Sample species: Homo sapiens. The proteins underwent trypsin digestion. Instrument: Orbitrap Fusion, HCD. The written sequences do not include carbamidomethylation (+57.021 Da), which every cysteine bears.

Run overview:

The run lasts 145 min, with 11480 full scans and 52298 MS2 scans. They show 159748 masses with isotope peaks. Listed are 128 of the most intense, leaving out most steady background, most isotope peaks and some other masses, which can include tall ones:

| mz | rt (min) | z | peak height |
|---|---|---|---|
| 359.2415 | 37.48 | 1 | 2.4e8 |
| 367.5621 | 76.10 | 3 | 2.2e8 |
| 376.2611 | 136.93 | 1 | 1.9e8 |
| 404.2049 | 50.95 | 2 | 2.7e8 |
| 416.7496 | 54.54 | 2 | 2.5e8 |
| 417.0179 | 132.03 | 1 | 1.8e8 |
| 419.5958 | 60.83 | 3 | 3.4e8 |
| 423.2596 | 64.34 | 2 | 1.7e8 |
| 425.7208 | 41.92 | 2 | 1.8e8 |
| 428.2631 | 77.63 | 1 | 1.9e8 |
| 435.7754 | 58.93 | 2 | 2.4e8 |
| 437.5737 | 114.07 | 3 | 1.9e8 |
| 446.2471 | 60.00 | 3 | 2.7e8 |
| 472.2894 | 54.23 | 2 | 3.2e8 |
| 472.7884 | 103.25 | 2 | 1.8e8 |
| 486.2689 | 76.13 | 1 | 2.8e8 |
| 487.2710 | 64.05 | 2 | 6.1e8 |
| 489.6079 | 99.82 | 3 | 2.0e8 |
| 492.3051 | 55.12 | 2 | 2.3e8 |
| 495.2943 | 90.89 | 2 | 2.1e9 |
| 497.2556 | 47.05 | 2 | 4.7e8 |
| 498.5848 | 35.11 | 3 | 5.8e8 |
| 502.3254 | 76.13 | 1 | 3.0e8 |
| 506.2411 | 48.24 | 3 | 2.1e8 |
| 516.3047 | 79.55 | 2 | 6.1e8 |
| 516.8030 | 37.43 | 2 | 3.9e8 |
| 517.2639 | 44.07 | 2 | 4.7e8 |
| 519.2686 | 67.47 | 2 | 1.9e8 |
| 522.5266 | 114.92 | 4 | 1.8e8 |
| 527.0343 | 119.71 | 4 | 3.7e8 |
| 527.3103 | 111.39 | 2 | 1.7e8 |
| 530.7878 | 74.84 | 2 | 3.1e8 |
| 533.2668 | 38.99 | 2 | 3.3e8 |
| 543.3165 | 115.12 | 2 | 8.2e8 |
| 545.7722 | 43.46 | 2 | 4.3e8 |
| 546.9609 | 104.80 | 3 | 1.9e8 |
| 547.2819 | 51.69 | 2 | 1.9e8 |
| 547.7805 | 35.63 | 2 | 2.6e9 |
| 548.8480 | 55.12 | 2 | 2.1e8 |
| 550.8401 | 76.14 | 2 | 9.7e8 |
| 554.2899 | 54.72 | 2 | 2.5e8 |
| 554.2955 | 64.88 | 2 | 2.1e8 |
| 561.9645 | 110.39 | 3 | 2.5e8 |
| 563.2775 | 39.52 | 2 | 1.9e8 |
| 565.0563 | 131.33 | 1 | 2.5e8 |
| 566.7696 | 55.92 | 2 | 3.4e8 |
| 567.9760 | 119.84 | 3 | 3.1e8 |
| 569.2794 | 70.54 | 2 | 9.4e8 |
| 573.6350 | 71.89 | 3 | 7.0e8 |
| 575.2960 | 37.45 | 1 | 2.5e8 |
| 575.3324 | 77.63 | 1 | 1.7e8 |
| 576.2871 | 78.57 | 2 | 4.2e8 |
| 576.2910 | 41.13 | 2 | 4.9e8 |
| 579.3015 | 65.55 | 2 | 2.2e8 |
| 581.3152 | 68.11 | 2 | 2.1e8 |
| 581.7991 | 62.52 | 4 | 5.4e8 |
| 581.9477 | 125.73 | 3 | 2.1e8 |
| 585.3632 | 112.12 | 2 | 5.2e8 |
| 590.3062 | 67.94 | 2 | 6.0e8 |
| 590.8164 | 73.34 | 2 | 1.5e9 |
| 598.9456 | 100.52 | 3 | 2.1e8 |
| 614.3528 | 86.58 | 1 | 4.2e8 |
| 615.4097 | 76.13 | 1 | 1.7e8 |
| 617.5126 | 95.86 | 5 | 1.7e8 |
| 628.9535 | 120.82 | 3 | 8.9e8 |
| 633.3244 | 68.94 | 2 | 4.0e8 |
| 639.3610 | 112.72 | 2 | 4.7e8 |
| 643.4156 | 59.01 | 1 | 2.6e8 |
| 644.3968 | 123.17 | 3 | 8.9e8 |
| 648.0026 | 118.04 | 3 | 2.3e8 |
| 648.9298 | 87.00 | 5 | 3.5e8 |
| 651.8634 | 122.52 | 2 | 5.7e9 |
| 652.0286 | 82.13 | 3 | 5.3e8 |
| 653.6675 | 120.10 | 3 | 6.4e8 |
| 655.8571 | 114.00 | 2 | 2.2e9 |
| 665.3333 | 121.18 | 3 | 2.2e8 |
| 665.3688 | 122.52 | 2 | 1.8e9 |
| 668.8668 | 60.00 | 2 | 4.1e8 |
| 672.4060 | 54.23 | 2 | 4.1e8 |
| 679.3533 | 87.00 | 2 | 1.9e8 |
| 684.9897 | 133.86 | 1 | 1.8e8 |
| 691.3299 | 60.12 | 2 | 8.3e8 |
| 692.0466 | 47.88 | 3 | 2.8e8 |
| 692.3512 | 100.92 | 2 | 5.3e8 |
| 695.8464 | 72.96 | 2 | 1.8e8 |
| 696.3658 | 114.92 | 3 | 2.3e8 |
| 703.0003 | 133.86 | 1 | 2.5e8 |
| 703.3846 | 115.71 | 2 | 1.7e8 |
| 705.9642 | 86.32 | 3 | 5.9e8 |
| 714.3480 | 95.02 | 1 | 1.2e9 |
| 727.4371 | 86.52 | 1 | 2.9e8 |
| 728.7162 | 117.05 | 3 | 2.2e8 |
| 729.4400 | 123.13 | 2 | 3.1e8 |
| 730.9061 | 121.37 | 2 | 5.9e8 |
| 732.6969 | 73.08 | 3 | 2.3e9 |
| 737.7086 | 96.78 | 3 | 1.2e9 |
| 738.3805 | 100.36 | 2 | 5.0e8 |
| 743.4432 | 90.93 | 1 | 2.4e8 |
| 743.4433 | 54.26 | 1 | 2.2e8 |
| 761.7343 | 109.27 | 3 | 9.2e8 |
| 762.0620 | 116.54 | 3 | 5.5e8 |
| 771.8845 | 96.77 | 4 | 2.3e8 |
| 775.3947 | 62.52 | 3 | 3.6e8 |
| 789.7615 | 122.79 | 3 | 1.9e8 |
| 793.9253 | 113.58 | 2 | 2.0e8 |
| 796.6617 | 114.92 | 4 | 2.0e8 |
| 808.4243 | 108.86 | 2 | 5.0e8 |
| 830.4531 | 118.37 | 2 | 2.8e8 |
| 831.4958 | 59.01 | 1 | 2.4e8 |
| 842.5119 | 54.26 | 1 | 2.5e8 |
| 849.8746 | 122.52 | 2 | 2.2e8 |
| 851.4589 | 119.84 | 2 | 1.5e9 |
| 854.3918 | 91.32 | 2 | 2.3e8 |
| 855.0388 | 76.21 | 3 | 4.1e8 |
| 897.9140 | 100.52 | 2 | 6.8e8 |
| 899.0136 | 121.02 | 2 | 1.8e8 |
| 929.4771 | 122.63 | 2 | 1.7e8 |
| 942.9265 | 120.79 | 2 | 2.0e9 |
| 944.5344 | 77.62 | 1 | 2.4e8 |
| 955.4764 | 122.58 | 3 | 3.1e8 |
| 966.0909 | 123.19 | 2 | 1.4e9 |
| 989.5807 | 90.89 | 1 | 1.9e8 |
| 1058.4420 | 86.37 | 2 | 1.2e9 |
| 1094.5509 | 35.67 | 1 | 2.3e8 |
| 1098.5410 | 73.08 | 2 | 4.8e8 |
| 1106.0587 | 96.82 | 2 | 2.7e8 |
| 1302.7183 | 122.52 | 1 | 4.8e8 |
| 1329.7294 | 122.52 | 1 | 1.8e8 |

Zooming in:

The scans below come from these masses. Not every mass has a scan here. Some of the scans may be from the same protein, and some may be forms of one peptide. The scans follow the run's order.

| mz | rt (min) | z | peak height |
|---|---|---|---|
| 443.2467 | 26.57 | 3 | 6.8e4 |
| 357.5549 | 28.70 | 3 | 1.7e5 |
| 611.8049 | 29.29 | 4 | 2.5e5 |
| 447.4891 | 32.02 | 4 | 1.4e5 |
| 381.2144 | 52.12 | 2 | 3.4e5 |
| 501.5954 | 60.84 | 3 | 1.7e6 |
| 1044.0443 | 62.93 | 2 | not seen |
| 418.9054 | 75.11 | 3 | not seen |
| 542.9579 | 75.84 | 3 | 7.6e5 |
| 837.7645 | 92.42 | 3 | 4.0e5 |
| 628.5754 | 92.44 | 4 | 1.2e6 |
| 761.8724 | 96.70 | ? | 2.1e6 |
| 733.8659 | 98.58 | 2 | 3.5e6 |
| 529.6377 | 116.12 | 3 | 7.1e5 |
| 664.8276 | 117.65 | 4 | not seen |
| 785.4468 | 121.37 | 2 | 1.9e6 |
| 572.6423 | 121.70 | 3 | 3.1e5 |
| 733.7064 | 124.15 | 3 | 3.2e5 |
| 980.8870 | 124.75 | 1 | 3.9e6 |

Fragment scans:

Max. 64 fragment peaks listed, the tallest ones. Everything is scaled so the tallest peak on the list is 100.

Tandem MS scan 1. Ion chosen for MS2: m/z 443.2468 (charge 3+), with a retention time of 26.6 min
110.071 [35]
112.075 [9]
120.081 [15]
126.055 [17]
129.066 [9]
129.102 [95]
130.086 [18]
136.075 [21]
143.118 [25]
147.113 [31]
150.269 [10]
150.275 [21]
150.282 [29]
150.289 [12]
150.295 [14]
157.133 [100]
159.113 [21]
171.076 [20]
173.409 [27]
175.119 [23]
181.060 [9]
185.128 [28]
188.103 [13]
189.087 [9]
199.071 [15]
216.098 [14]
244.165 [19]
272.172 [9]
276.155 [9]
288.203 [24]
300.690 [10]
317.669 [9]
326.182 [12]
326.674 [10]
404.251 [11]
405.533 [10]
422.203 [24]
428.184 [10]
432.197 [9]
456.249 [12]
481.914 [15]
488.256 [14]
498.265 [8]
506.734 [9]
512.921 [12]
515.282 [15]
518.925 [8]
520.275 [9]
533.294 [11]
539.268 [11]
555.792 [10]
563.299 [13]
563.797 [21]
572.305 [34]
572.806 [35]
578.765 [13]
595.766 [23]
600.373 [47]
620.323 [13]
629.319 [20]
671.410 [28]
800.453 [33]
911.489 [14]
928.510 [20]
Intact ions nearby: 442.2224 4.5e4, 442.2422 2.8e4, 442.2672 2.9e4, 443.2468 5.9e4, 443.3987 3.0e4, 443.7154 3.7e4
Putative peptide: AINTQEAPVKEK, probability 99%
Source protein: Huntingtin-interacting protein 1-related protein (HIP1R, O75146)
Explained peaks: [(129.10, "y1-18"), (130.09, "y1-17"), (147.11, "y1"), (157.13, "a2"), (185.13, "b2"), (276.16, "y2"), (300.69, "y5^2"), (404.25, "y3"), (456.25, "y8-17^2"), (515.28, "y9^2"), (563.30, "y10-18^2"), (563.80, "y10-17^2"), (572.31, "y10^2"), (572.81, "y10^2 13C"), (600.37, "y5"), (671.41, "y6"), (800.45, "y7"), (911.49, "y8-17"), (928.51, "y8")]

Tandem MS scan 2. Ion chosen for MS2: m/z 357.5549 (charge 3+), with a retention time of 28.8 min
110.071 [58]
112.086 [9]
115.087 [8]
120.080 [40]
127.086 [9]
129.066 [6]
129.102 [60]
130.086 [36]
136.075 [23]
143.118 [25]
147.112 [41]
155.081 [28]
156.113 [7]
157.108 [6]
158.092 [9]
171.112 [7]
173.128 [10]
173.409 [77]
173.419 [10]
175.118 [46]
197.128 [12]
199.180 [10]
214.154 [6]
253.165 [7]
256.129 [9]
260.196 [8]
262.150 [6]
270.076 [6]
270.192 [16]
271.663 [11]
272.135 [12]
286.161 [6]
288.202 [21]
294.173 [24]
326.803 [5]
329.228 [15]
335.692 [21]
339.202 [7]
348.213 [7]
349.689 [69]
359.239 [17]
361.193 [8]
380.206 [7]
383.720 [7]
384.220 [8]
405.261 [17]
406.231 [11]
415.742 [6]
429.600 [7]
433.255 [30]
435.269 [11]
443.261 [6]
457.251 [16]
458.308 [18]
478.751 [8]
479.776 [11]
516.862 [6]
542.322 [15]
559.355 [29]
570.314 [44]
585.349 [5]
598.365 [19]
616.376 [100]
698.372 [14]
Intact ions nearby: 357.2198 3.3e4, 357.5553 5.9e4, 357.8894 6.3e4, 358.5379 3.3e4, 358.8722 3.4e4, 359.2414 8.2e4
Putative peptide: RLYHQLIK, probability 99%
Source protein: Nesprin-2 (SYNE2, Q8WXH0)
Explained peaks: [(110.07, "Imm-H"), (112.09, "Imm-R-17"), (127.09, "b2-17^2"), (129.10, "y1-18"), (130.09, "y1-17"), (136.08, "Imm-Y"), (147.11, "y1"), (253.17, "b2-17"), (260.20, "y2"), (270.19, "b2"), (349.69, "b5^2"), (405.26, "a3"), (406.23, "b6^2"), (433.26, "b3"), (542.32, "a4"), (570.31, "b4"), (698.37, "b5")]

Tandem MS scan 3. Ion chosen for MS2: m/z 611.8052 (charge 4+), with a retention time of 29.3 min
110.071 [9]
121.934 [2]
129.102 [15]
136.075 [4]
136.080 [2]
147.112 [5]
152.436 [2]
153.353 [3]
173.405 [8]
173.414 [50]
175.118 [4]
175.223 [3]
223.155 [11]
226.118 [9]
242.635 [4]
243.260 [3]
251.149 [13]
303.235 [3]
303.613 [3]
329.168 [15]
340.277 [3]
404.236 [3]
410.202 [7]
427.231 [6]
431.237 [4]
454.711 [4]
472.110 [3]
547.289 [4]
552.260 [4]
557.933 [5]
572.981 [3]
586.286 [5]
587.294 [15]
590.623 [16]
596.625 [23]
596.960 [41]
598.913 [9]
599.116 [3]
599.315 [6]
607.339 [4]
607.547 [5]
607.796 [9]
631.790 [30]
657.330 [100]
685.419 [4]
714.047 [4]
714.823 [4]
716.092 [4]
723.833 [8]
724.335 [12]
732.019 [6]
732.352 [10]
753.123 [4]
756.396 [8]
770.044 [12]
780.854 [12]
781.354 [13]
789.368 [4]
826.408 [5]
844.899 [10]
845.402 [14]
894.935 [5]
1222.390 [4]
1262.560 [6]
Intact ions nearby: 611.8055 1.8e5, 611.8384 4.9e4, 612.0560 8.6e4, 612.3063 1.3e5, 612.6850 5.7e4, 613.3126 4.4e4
Putative peptide: HLEQRDEPQEPSNKVPEQQR, probability 90%
Source protein: Nucleoprotein TPR (TPR, P12270)
Explained peaks: [(110.07, "Imm-H"), (175.12, "y1"), (223.16, "a2"), (226.12, "internal PQ"), (251.15, "b2"), (329.17, "y5^2"), (427.23, "internal PSNK"), (431.24, "y3"), (454.71, "b7^2"), (596.63, "b15^3"), (596.96, "b15^3 13C"), (607.55, "p-17^4"), (607.80, "p-17^4 13C"), (631.79, "b10^2"), (657.33, "y5"), (714.82, "b12-18^2"), (723.83, "b12^2"), (724.34, "b12^2 13C"), (732.02, "y18^3"), (732.35, "y18^3 13C"), (756.40, "y6"), (780.85, "b13^2"), (781.35, "b13^2 13C"), (844.90, "b14^2"), (845.40, "b14^2 13C"), (1262.56, "b10")]

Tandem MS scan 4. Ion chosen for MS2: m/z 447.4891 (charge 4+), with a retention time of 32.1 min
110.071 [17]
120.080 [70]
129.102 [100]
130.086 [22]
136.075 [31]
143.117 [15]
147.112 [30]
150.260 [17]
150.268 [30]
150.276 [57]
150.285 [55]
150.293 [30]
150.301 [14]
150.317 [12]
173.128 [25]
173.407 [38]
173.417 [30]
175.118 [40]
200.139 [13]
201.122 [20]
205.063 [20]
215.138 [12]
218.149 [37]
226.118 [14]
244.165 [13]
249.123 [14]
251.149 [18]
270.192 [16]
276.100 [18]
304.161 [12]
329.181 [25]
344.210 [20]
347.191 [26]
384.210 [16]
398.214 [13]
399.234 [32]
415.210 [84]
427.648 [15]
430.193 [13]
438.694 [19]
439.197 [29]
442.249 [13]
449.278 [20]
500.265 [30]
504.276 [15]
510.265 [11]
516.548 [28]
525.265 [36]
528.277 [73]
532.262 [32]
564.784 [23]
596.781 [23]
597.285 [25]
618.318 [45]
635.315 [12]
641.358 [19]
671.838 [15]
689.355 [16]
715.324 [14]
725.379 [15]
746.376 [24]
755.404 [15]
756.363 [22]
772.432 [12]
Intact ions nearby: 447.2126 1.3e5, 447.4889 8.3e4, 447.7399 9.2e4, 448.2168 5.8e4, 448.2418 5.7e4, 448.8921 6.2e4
Putative peptide: RIEELNKTANGN[+0.9840]VEAK, probability 70%; alternatively RIEELNKTAN[+0.9840]GNVEAK, probability 10%
Source protein: Metastasis-associated protein MTA2 (MTA2, O94776) (or a close relative)
Explained peaks, assuming the first: [(129.10, "y1-18"), (130.09, "y1-17"), (147.11, "y1"), (200.14, "y2-18"), (201.12, "y2-17"), (218.15, "y2"), (270.19, "b2"), (329.18, "y3-18"), (347.19, "y3"), (399.23, "b3"), (442.25, "b7^2"), (510.27, "b4-18"), (528.28, "b4"), (564.78, "y11-18^2"), (641.36, "b5"), (715.32, "y7-17"), (755.40, "b6")]

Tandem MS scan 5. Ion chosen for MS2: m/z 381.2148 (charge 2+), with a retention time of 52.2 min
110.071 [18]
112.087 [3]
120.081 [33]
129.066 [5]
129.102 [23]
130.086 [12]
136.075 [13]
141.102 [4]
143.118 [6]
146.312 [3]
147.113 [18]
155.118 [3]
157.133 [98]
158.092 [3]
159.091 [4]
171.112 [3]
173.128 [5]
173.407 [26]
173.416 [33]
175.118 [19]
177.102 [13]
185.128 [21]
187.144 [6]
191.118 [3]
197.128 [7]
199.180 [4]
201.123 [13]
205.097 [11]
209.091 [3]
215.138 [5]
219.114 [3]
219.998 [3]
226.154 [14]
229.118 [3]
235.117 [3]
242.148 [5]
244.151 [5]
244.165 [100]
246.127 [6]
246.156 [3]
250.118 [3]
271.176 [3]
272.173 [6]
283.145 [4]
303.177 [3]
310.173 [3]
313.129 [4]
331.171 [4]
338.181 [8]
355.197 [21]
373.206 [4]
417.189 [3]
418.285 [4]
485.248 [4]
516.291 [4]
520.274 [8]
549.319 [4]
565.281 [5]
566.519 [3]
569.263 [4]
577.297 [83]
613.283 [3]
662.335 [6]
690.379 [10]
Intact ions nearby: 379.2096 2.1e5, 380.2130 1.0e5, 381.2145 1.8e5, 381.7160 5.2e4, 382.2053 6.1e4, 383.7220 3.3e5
Putative peptide: ALGFEPK, probability 99%
Source protein: Centrin-2 (CETN2, P41208)
Explained peaks: [(120.08, "Imm-F"), (129.10, "y1-18"), (130.09, "y1-17"), (143.12, "internal LG-28"), (147.11, "y1"), (157.13, "a2"), (171.11, "internal LG"), (177.10, "internal GF-28"), (185.13, "b2"), (205.10, "internal GF"), (226.15, "y2-18"), (242.15, "b3"), (244.17, "y2"), (355.20, "y3-18"), (373.21, "y3"), (520.27, "y4"), (577.30, "y5"), (690.38, "y6")]

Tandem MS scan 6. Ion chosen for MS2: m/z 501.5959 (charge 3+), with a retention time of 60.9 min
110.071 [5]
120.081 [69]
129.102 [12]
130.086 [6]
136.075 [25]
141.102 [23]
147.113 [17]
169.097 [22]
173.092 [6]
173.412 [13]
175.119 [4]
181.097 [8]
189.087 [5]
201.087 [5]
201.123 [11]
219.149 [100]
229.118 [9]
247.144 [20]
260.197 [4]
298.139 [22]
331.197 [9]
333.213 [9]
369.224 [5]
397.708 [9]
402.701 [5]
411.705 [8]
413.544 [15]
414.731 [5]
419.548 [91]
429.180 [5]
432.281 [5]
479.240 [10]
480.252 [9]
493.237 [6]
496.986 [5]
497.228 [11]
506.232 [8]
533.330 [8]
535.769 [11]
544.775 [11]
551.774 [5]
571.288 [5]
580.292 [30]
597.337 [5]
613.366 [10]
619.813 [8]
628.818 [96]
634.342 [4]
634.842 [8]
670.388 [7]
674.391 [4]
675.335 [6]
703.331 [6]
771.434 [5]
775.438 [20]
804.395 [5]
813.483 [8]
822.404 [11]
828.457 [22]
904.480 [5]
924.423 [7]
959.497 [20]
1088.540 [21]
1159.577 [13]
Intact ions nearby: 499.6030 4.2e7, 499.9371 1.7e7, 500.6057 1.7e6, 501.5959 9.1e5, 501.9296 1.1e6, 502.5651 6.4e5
Putative peptide: FVPAEMGTHTVSVK, probability 99%
Source protein: Filamin-A (FLNA, P21333)
Explained peaks: [(110.07, "Imm-H"), (120.08, "Imm-F"), (129.10, "y1-18"), (130.09, "y1-17"), (141.10, "internal PA-28"), (147.11, "y1"), (169.10, "internal PA"), (173.09, "internal AE-28"), (201.09, "internal AE"), (201.12, "internal TV"), (219.15, "a2"), (247.14, "b2"), (298.14, "internal PAE"), (333.21, "y3"), (414.73, "y8^2"), (419.55, "y12^3"), (429.18, "internal PAEM"), (432.28, "y4"), (480.25, "y9^2"), (533.33, "y5"), (535.77, "y10-18^2"), (544.78, "y10^2"), (571.29, "y11-18^2"), (580.29, "y11^2"), (619.81, "y12-18^2"), (628.82, "y12^2"), (670.39, "y6"), (771.43, "y7"), (828.46, "y8"), (959.50, "y9"), (1088.54, "y10"), (1159.58, "y11")]

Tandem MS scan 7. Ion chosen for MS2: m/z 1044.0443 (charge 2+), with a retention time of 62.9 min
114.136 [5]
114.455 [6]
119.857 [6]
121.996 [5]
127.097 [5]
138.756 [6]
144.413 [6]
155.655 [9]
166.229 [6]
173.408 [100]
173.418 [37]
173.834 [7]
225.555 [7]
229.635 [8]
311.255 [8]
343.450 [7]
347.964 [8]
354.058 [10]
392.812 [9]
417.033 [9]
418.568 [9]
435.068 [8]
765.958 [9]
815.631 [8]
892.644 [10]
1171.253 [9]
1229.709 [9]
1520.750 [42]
Putative peptide: no confident match

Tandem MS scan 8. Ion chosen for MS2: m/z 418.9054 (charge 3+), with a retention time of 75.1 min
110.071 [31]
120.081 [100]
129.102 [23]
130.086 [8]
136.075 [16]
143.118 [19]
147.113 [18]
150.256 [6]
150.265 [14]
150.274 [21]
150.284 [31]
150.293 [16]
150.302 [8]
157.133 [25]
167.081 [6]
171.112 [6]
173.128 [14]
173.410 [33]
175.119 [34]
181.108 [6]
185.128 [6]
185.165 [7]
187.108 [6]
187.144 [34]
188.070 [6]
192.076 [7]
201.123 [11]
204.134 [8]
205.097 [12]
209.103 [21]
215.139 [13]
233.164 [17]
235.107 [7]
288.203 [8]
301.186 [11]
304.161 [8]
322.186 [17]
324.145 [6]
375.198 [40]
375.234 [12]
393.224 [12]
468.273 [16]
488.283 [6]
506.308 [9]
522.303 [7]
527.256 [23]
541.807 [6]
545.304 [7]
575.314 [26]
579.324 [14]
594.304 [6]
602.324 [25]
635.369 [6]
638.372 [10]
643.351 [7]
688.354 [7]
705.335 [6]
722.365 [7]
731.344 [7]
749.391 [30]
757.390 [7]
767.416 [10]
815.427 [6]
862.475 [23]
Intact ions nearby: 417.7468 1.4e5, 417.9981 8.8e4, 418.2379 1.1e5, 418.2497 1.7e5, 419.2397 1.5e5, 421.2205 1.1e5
Putative peptide: AIAHLFGGIAER, probability 99%
Source protein: Kinesin-like protein KIF21B (KIF21B, O75037)
Explained peaks: [(110.07, "Imm-H"), (120.08, "Imm-F"), (157.13, "a2"), (175.12, "y1"), (185.13, "b2"), (304.16, "y2"), (322.19, "internal IAH"), (375.20, "y3"), (393.22, "b4"), (488.28, "y4"), (506.31, "b5"), (545.30, "y5"), (602.32, "y6"), (635.37, "b6-18"), (749.39, "y7"), (767.42, "b8"), (862.48, "y8")]

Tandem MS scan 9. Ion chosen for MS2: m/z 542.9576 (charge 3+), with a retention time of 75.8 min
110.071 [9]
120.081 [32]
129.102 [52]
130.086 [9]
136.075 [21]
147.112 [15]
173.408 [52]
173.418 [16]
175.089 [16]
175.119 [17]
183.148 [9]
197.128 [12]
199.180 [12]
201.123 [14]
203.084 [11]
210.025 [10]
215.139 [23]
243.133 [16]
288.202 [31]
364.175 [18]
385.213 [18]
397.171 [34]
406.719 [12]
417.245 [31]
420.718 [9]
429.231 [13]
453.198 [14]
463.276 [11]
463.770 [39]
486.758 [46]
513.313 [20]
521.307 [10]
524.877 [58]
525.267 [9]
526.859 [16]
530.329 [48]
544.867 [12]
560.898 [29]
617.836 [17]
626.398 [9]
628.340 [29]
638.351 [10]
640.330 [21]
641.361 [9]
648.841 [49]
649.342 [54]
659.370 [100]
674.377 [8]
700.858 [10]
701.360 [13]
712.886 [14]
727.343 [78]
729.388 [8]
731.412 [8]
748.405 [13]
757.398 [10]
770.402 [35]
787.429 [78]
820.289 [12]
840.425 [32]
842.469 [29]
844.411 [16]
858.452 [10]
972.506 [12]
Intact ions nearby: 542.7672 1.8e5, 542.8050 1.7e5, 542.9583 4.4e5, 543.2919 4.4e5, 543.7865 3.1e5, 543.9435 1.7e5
Putative peptide: MAKPPSDIQEIELR, probability 99%
Source protein: Nesprin-2 (SYNE2, Q8WXH0)
Explained peaks: [(175.09, "a2"), (175.12, "y1"), (203.08, "b2"), (215.14, "internal EI-28"), (243.13, "internal EI"), (288.20, "y2"), (364.18, "b7^2"), (385.21, "y6-18^2"), (397.17, "internal PPSD"), (417.25, "y3"), (420.72, "b8^2"), (530.33, "y4"), (640.33, "y11-17^2"), (641.36, "y5-18"), (648.84, "y11^2"), (649.34, "y11^2 13C"), (659.37, "y5"), (712.89, "y12^2"), (727.34, "b7"), (748.41, "y13^2"), (770.40, "y6-17"), (787.43, "y6"), (840.43, "b8")]

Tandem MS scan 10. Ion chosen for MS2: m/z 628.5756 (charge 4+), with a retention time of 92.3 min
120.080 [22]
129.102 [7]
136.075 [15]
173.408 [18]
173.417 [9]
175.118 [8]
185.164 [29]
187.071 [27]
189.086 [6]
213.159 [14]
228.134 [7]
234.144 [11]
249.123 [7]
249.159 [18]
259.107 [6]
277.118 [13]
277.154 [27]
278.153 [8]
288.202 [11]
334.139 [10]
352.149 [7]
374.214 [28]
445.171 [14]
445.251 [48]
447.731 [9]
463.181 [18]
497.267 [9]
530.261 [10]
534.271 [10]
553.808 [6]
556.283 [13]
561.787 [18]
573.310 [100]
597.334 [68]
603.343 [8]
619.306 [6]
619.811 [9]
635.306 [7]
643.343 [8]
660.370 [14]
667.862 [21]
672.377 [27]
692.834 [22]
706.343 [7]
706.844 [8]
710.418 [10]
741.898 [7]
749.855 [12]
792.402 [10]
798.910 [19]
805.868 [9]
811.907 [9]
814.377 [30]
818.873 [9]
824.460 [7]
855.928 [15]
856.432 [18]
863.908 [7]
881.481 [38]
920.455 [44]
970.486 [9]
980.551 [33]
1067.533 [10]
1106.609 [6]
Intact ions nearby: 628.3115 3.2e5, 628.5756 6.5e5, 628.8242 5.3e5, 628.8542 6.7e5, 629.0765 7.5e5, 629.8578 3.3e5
Putative peptide: LVPGRHDIAFVEFDNEVQAGAAR, probability 99%
Source protein: U1 small nuclear ribonucleoprotein A (SNRPA, P09012)
Explained peaks: [(120.08, "Imm-F"), (175.12, "y1"), (185.16, "a2"), (213.16, "b2"), (374.21, "y4"), (445.25, "y5"), (553.81, "b10^2"), (556.28, "y6-17"), (573.31, "y6"), (603.34, "b11^2"), (667.86, "b12^2"), (672.38, "y7"), (798.91, "b14^2"), (855.93, "b15^2"), (856.43, "b15^2 13C"), (920.46, "b16^2"), (1106.61, "b10")]
Probably mixed in: IYVGNLPPDIR, charge 2, m/z 628.85; its peaks: b2 277.15, y2 288.20, y5 597.33, b6 660.37, y6 710.42, y7 824.46, y8 881.48, y9 980.55

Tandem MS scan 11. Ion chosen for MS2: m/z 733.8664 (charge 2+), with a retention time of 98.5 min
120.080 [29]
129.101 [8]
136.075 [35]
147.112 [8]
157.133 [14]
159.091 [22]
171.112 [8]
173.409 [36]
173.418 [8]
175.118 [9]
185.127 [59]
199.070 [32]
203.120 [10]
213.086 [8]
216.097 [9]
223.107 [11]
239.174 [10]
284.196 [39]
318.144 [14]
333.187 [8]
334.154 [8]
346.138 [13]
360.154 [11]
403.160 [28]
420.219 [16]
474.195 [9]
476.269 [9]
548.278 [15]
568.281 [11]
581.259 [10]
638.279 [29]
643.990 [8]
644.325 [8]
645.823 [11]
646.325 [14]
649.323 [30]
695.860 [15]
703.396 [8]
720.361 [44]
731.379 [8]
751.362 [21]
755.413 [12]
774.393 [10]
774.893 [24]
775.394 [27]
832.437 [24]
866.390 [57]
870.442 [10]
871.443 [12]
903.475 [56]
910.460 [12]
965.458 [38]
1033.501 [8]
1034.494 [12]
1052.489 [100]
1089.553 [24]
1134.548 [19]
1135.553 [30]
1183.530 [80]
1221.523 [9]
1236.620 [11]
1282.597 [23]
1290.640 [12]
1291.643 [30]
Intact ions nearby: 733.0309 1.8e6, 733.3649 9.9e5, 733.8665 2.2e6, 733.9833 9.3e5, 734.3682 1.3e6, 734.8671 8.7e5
Putative peptide: ETFWAEQVTEVK, probability 99%
Source protein: Nesprin-2 (SYNE2, Q8WXH0)
Explained peaks: [(120.08, "Imm-F"), (129.10, "y1-18"), (147.11, "y1"), (159.09, "Imm-W"), (213.09, "b2-18"), (360.15, "b3-18"), (476.27, "y4"), (703.40, "y6"), (832.44, "y7"), (903.48, "y8"), (1089.55, "y9"), (1236.62, "y10")]

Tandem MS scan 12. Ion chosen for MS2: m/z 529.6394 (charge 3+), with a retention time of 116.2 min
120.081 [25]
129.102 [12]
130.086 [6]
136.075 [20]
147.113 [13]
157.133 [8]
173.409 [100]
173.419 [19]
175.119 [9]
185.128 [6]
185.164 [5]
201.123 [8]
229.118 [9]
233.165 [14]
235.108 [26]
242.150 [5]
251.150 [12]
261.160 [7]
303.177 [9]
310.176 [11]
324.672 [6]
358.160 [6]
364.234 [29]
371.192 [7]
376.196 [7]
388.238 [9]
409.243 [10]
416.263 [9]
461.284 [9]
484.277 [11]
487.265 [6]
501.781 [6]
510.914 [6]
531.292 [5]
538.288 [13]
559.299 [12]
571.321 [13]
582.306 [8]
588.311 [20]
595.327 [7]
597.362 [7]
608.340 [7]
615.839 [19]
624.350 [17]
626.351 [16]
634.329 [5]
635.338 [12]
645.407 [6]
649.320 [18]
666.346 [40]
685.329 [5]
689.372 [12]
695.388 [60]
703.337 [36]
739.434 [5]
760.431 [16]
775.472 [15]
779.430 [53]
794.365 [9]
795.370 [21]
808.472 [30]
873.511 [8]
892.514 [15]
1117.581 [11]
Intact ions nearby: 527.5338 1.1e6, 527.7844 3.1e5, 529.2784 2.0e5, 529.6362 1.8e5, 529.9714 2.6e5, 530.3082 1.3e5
Putative peptide: LHLPYALLQEVYK, probability 99%
Source protein: Nesprin-2 (SYNE2, Q8WXH0)
Explained peaks: [(129.10, "y1-18"), (130.09, "y1-17"), (136.08, "Imm-Y"), (147.11, "y1"), (251.15, "b2"), (310.18, "y2"), (324.67, "y5-18^2"), (364.23, "b3"), (371.19, "internal LQE"), (409.24, "y3"), (461.28, "b4"), (484.28, "internal LLQE"), (538.29, "y4"), (624.35, "b5"), (649.32, "y5-17"), (666.35, "y5"), (695.39, "b6"), (779.43, "y6"), (808.47, "b7"), (892.51, "y7")]

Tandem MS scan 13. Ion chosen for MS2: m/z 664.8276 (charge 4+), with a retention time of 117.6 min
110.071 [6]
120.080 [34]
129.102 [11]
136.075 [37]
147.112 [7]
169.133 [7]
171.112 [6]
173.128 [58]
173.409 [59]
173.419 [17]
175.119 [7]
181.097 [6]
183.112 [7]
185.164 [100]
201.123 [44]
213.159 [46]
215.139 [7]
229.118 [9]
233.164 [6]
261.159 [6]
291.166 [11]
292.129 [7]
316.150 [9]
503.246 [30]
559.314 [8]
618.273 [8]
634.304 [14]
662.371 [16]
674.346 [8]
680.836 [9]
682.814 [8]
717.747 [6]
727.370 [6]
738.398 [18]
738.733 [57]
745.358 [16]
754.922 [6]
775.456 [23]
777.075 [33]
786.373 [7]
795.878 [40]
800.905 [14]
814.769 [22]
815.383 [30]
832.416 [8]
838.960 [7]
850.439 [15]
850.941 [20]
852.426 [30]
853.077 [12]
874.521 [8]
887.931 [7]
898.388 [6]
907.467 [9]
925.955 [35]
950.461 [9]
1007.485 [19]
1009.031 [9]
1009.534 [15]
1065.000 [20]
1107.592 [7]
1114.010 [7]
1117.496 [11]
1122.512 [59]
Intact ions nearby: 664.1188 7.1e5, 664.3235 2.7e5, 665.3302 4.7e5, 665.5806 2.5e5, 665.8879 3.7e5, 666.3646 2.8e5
Putative peptide: VLSLDDYFITEVEKEEKDPDSGK, probability 99%
Source protein: YLP motif-containing protein 1 (YLPM1, P49750)
Explained peaks: [(120.08, "Imm-F"), (129.10, "y1-18"), (136.08, "Imm-Y"), (147.11, "y1"), (173.13, "internal LS-28"), (183.11, "internal LS-18"), (185.16, "a2"), (201.12, "internal LS"), (213.16, "b2"), (215.14, "internal IT"), (229.12, "internal LD"), (233.16, "internal FI-28"), (261.16, "internal FI"), (291.17, "y3"), (316.15, "internal SLD"), (503.25, "y5"), (618.27, "y6"), (680.84, "y12^2"), (745.36, "y13^2"), (786.37, "y20^3"), (795.88, "y14^2"), (815.38, "y21^3"), (852.43, "y15^2"), (853.08, "y22^3"), (925.96, "y16^2"), (1007.49, "y17^2"), (1065.00, "y18^2"), (1114.01, "y19-17^2"), (1122.51, "y19^2")]

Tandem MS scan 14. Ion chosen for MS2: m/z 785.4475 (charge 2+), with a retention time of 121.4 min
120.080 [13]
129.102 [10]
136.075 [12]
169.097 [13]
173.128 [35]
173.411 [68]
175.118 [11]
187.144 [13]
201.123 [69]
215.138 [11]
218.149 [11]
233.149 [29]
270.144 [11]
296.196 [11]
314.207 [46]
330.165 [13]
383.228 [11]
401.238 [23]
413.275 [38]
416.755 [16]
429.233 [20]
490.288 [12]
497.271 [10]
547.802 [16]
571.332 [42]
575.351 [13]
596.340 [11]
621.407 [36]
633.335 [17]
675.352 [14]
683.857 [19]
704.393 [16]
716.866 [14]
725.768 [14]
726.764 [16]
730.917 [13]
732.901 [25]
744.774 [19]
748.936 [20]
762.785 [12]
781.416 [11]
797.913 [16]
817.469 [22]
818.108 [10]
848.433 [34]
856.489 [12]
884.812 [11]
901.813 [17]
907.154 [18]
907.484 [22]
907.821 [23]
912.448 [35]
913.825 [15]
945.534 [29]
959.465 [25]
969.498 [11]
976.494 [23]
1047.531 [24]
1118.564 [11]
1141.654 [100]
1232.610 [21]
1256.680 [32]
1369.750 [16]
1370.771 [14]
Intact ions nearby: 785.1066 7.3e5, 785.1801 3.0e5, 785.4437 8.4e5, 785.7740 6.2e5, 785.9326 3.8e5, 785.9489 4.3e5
Putative peptide: VTLDPVQLESSLLR, probability 99%
Source protein: Microtubule-actin cross-linking factor 1, isoforms 1/2/3/4/5 (MACF1, Q9UPN3)
Explained peaks: [(173.13, "a2"), (175.12, "y1"), (201.12, "b2"), (296.20, "b3-18"), (314.21, "b3"), (330.17, "internal TLD"), (401.24, "a4"), (429.23, "b4"), (571.33, "y10^2"), (575.35, "y5"), (704.39, "y6"), (817.47, "y7"), (945.53, "y8"), (1141.65, "y10"), (1256.68, "y11")]
Probably mixed in: SLLVIPNTLAVNAAQDSTDLVAK, charge 3, m/z 785.11; its peaks: y2 218.15, b4 413.28, y8 848.43, y9 976.49, y10 1047.53, y11 1118.56, y12 1232.61

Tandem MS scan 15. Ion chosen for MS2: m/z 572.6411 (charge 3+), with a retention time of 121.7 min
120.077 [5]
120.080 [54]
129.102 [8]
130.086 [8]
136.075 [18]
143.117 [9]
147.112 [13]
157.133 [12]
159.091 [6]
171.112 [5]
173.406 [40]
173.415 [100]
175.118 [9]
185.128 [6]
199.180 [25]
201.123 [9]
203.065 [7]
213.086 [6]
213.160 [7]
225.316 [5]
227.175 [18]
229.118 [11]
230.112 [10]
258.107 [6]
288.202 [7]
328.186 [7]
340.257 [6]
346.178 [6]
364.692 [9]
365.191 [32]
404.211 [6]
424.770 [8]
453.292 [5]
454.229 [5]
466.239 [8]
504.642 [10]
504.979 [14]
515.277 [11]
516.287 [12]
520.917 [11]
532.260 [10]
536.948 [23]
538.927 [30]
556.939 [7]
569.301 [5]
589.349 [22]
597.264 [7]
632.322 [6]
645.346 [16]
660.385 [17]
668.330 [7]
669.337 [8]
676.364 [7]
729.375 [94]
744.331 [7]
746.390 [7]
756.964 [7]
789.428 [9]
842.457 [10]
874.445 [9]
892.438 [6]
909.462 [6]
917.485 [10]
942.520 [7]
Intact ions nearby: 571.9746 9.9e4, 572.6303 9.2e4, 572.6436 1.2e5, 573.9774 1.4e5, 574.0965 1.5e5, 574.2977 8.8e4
Putative peptide: WTMLITQLPDIQEK, probability 99%
Source protein: Nesprin-2 (SYNE2, Q8WXH0)
Explained peaks: [(129.10, "y1-18"), (130.09, "y1-17"), (147.11, "y1"), (159.09, "Imm-W"), (346.18, "internal TML"), (365.19, "y6^2"), (404.21, "y3"), (454.23, "internal QLPD"), (532.26, "b4"), (632.32, "y5"), (645.35, "b5"), (729.38, "y6"), (746.39, "b6"), (842.46, "y7"), (874.45, "b7")]

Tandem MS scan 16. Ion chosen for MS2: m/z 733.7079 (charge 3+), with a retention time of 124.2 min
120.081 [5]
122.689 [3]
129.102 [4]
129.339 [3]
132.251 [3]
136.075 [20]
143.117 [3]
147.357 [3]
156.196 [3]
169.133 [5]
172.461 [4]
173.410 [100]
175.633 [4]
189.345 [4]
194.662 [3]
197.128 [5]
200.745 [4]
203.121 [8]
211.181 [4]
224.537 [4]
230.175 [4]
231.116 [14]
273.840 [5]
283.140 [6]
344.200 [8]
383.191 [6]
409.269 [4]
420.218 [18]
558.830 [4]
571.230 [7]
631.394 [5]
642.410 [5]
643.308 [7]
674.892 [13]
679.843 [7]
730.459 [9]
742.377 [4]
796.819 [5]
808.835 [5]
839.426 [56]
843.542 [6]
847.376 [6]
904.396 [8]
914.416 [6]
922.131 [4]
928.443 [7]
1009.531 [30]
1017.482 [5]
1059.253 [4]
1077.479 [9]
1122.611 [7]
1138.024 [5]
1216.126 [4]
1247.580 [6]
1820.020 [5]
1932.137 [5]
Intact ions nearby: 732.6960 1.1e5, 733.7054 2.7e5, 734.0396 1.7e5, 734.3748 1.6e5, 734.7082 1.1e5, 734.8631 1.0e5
Putative peptide: VMLPGQCQYLGLPVADYFK, probability 99%
Source protein: ERI1 exoribonuclease 3 (ERI3, O43414)
Explained peaks: [(120.08, "Imm-F"), (129.10, "y1-18"), (136.08, "Imm-Y"), (169.13, "internal PV-28"), (197.13, "internal PV"), (203.12, "a2"), (231.12, "b2"), (283.14, "internal PGQ"), (344.20, "b3"), (383.19, "internal PVAD"), (420.22, "y7^2"), (571.23, "internal PGQCQ"), (643.31, "y5"), (742.38, "y6"), (839.43, "y7"), (914.42, "b8"), (928.44, "y16^2"), (1009.53, "y9"), (1077.48, "b9"), (1122.61, "y10"), (1247.58, "b11")]

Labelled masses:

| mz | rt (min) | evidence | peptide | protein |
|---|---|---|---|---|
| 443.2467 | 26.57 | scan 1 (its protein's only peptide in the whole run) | AINTQEAPVKEK | HIP1R (rests on one peptide) |
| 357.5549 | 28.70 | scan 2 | RLYHQLIK | SYNE2 |
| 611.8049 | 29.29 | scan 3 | HLEQRDEPQEPSNKVPEQQR | TPR |
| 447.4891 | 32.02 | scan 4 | RIEELNKTANGN[+0.9840]VEAK (site uncertain) | MTA2 (or a close relative) |
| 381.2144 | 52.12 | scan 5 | ALGFEPK | CETN2 |
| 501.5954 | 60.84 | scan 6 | FVPAEMGTHTVSVK | FLNA |
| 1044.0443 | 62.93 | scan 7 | unknown | - |
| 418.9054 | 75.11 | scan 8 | AIAHLFGGIAER | KIF21B |
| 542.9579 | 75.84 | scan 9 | MAKPPSDIQEIELR | SYNE2 |
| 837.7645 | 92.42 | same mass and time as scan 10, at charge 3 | LVPGRHDIAFVEFDNEVQAGAAR | SNRPA |
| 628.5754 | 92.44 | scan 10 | LVPGRHDIAFVEFDNEVQAGAAR | SNRPA |
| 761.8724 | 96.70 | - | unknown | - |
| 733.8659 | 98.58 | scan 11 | ETFWAEQVTEVK | SYNE2 |
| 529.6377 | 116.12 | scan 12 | LHLPYALLQEVYK | SYNE2 |
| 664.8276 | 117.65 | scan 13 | VLSLDDYFITEVEKEEKDPDSGK | YLPM1 |
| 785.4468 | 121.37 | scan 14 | VTLDPVQLESSLLR | MACF1 |
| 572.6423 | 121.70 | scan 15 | WTMLITQLPDIQEK | SYNE2 |
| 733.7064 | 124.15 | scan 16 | VMLPGQCQYLGLPVADYFK | ERI3 |
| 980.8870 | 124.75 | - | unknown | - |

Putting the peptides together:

- Scans 2, 9, 11, 12 and 15: 5 peptides of Nesprin-2 (SYNE2, Q8WXH0). These scans cover residues 4644-4651, 4699-4711, 4809-4820, 5037-5050 and 6579-6592 of its 6885 residues.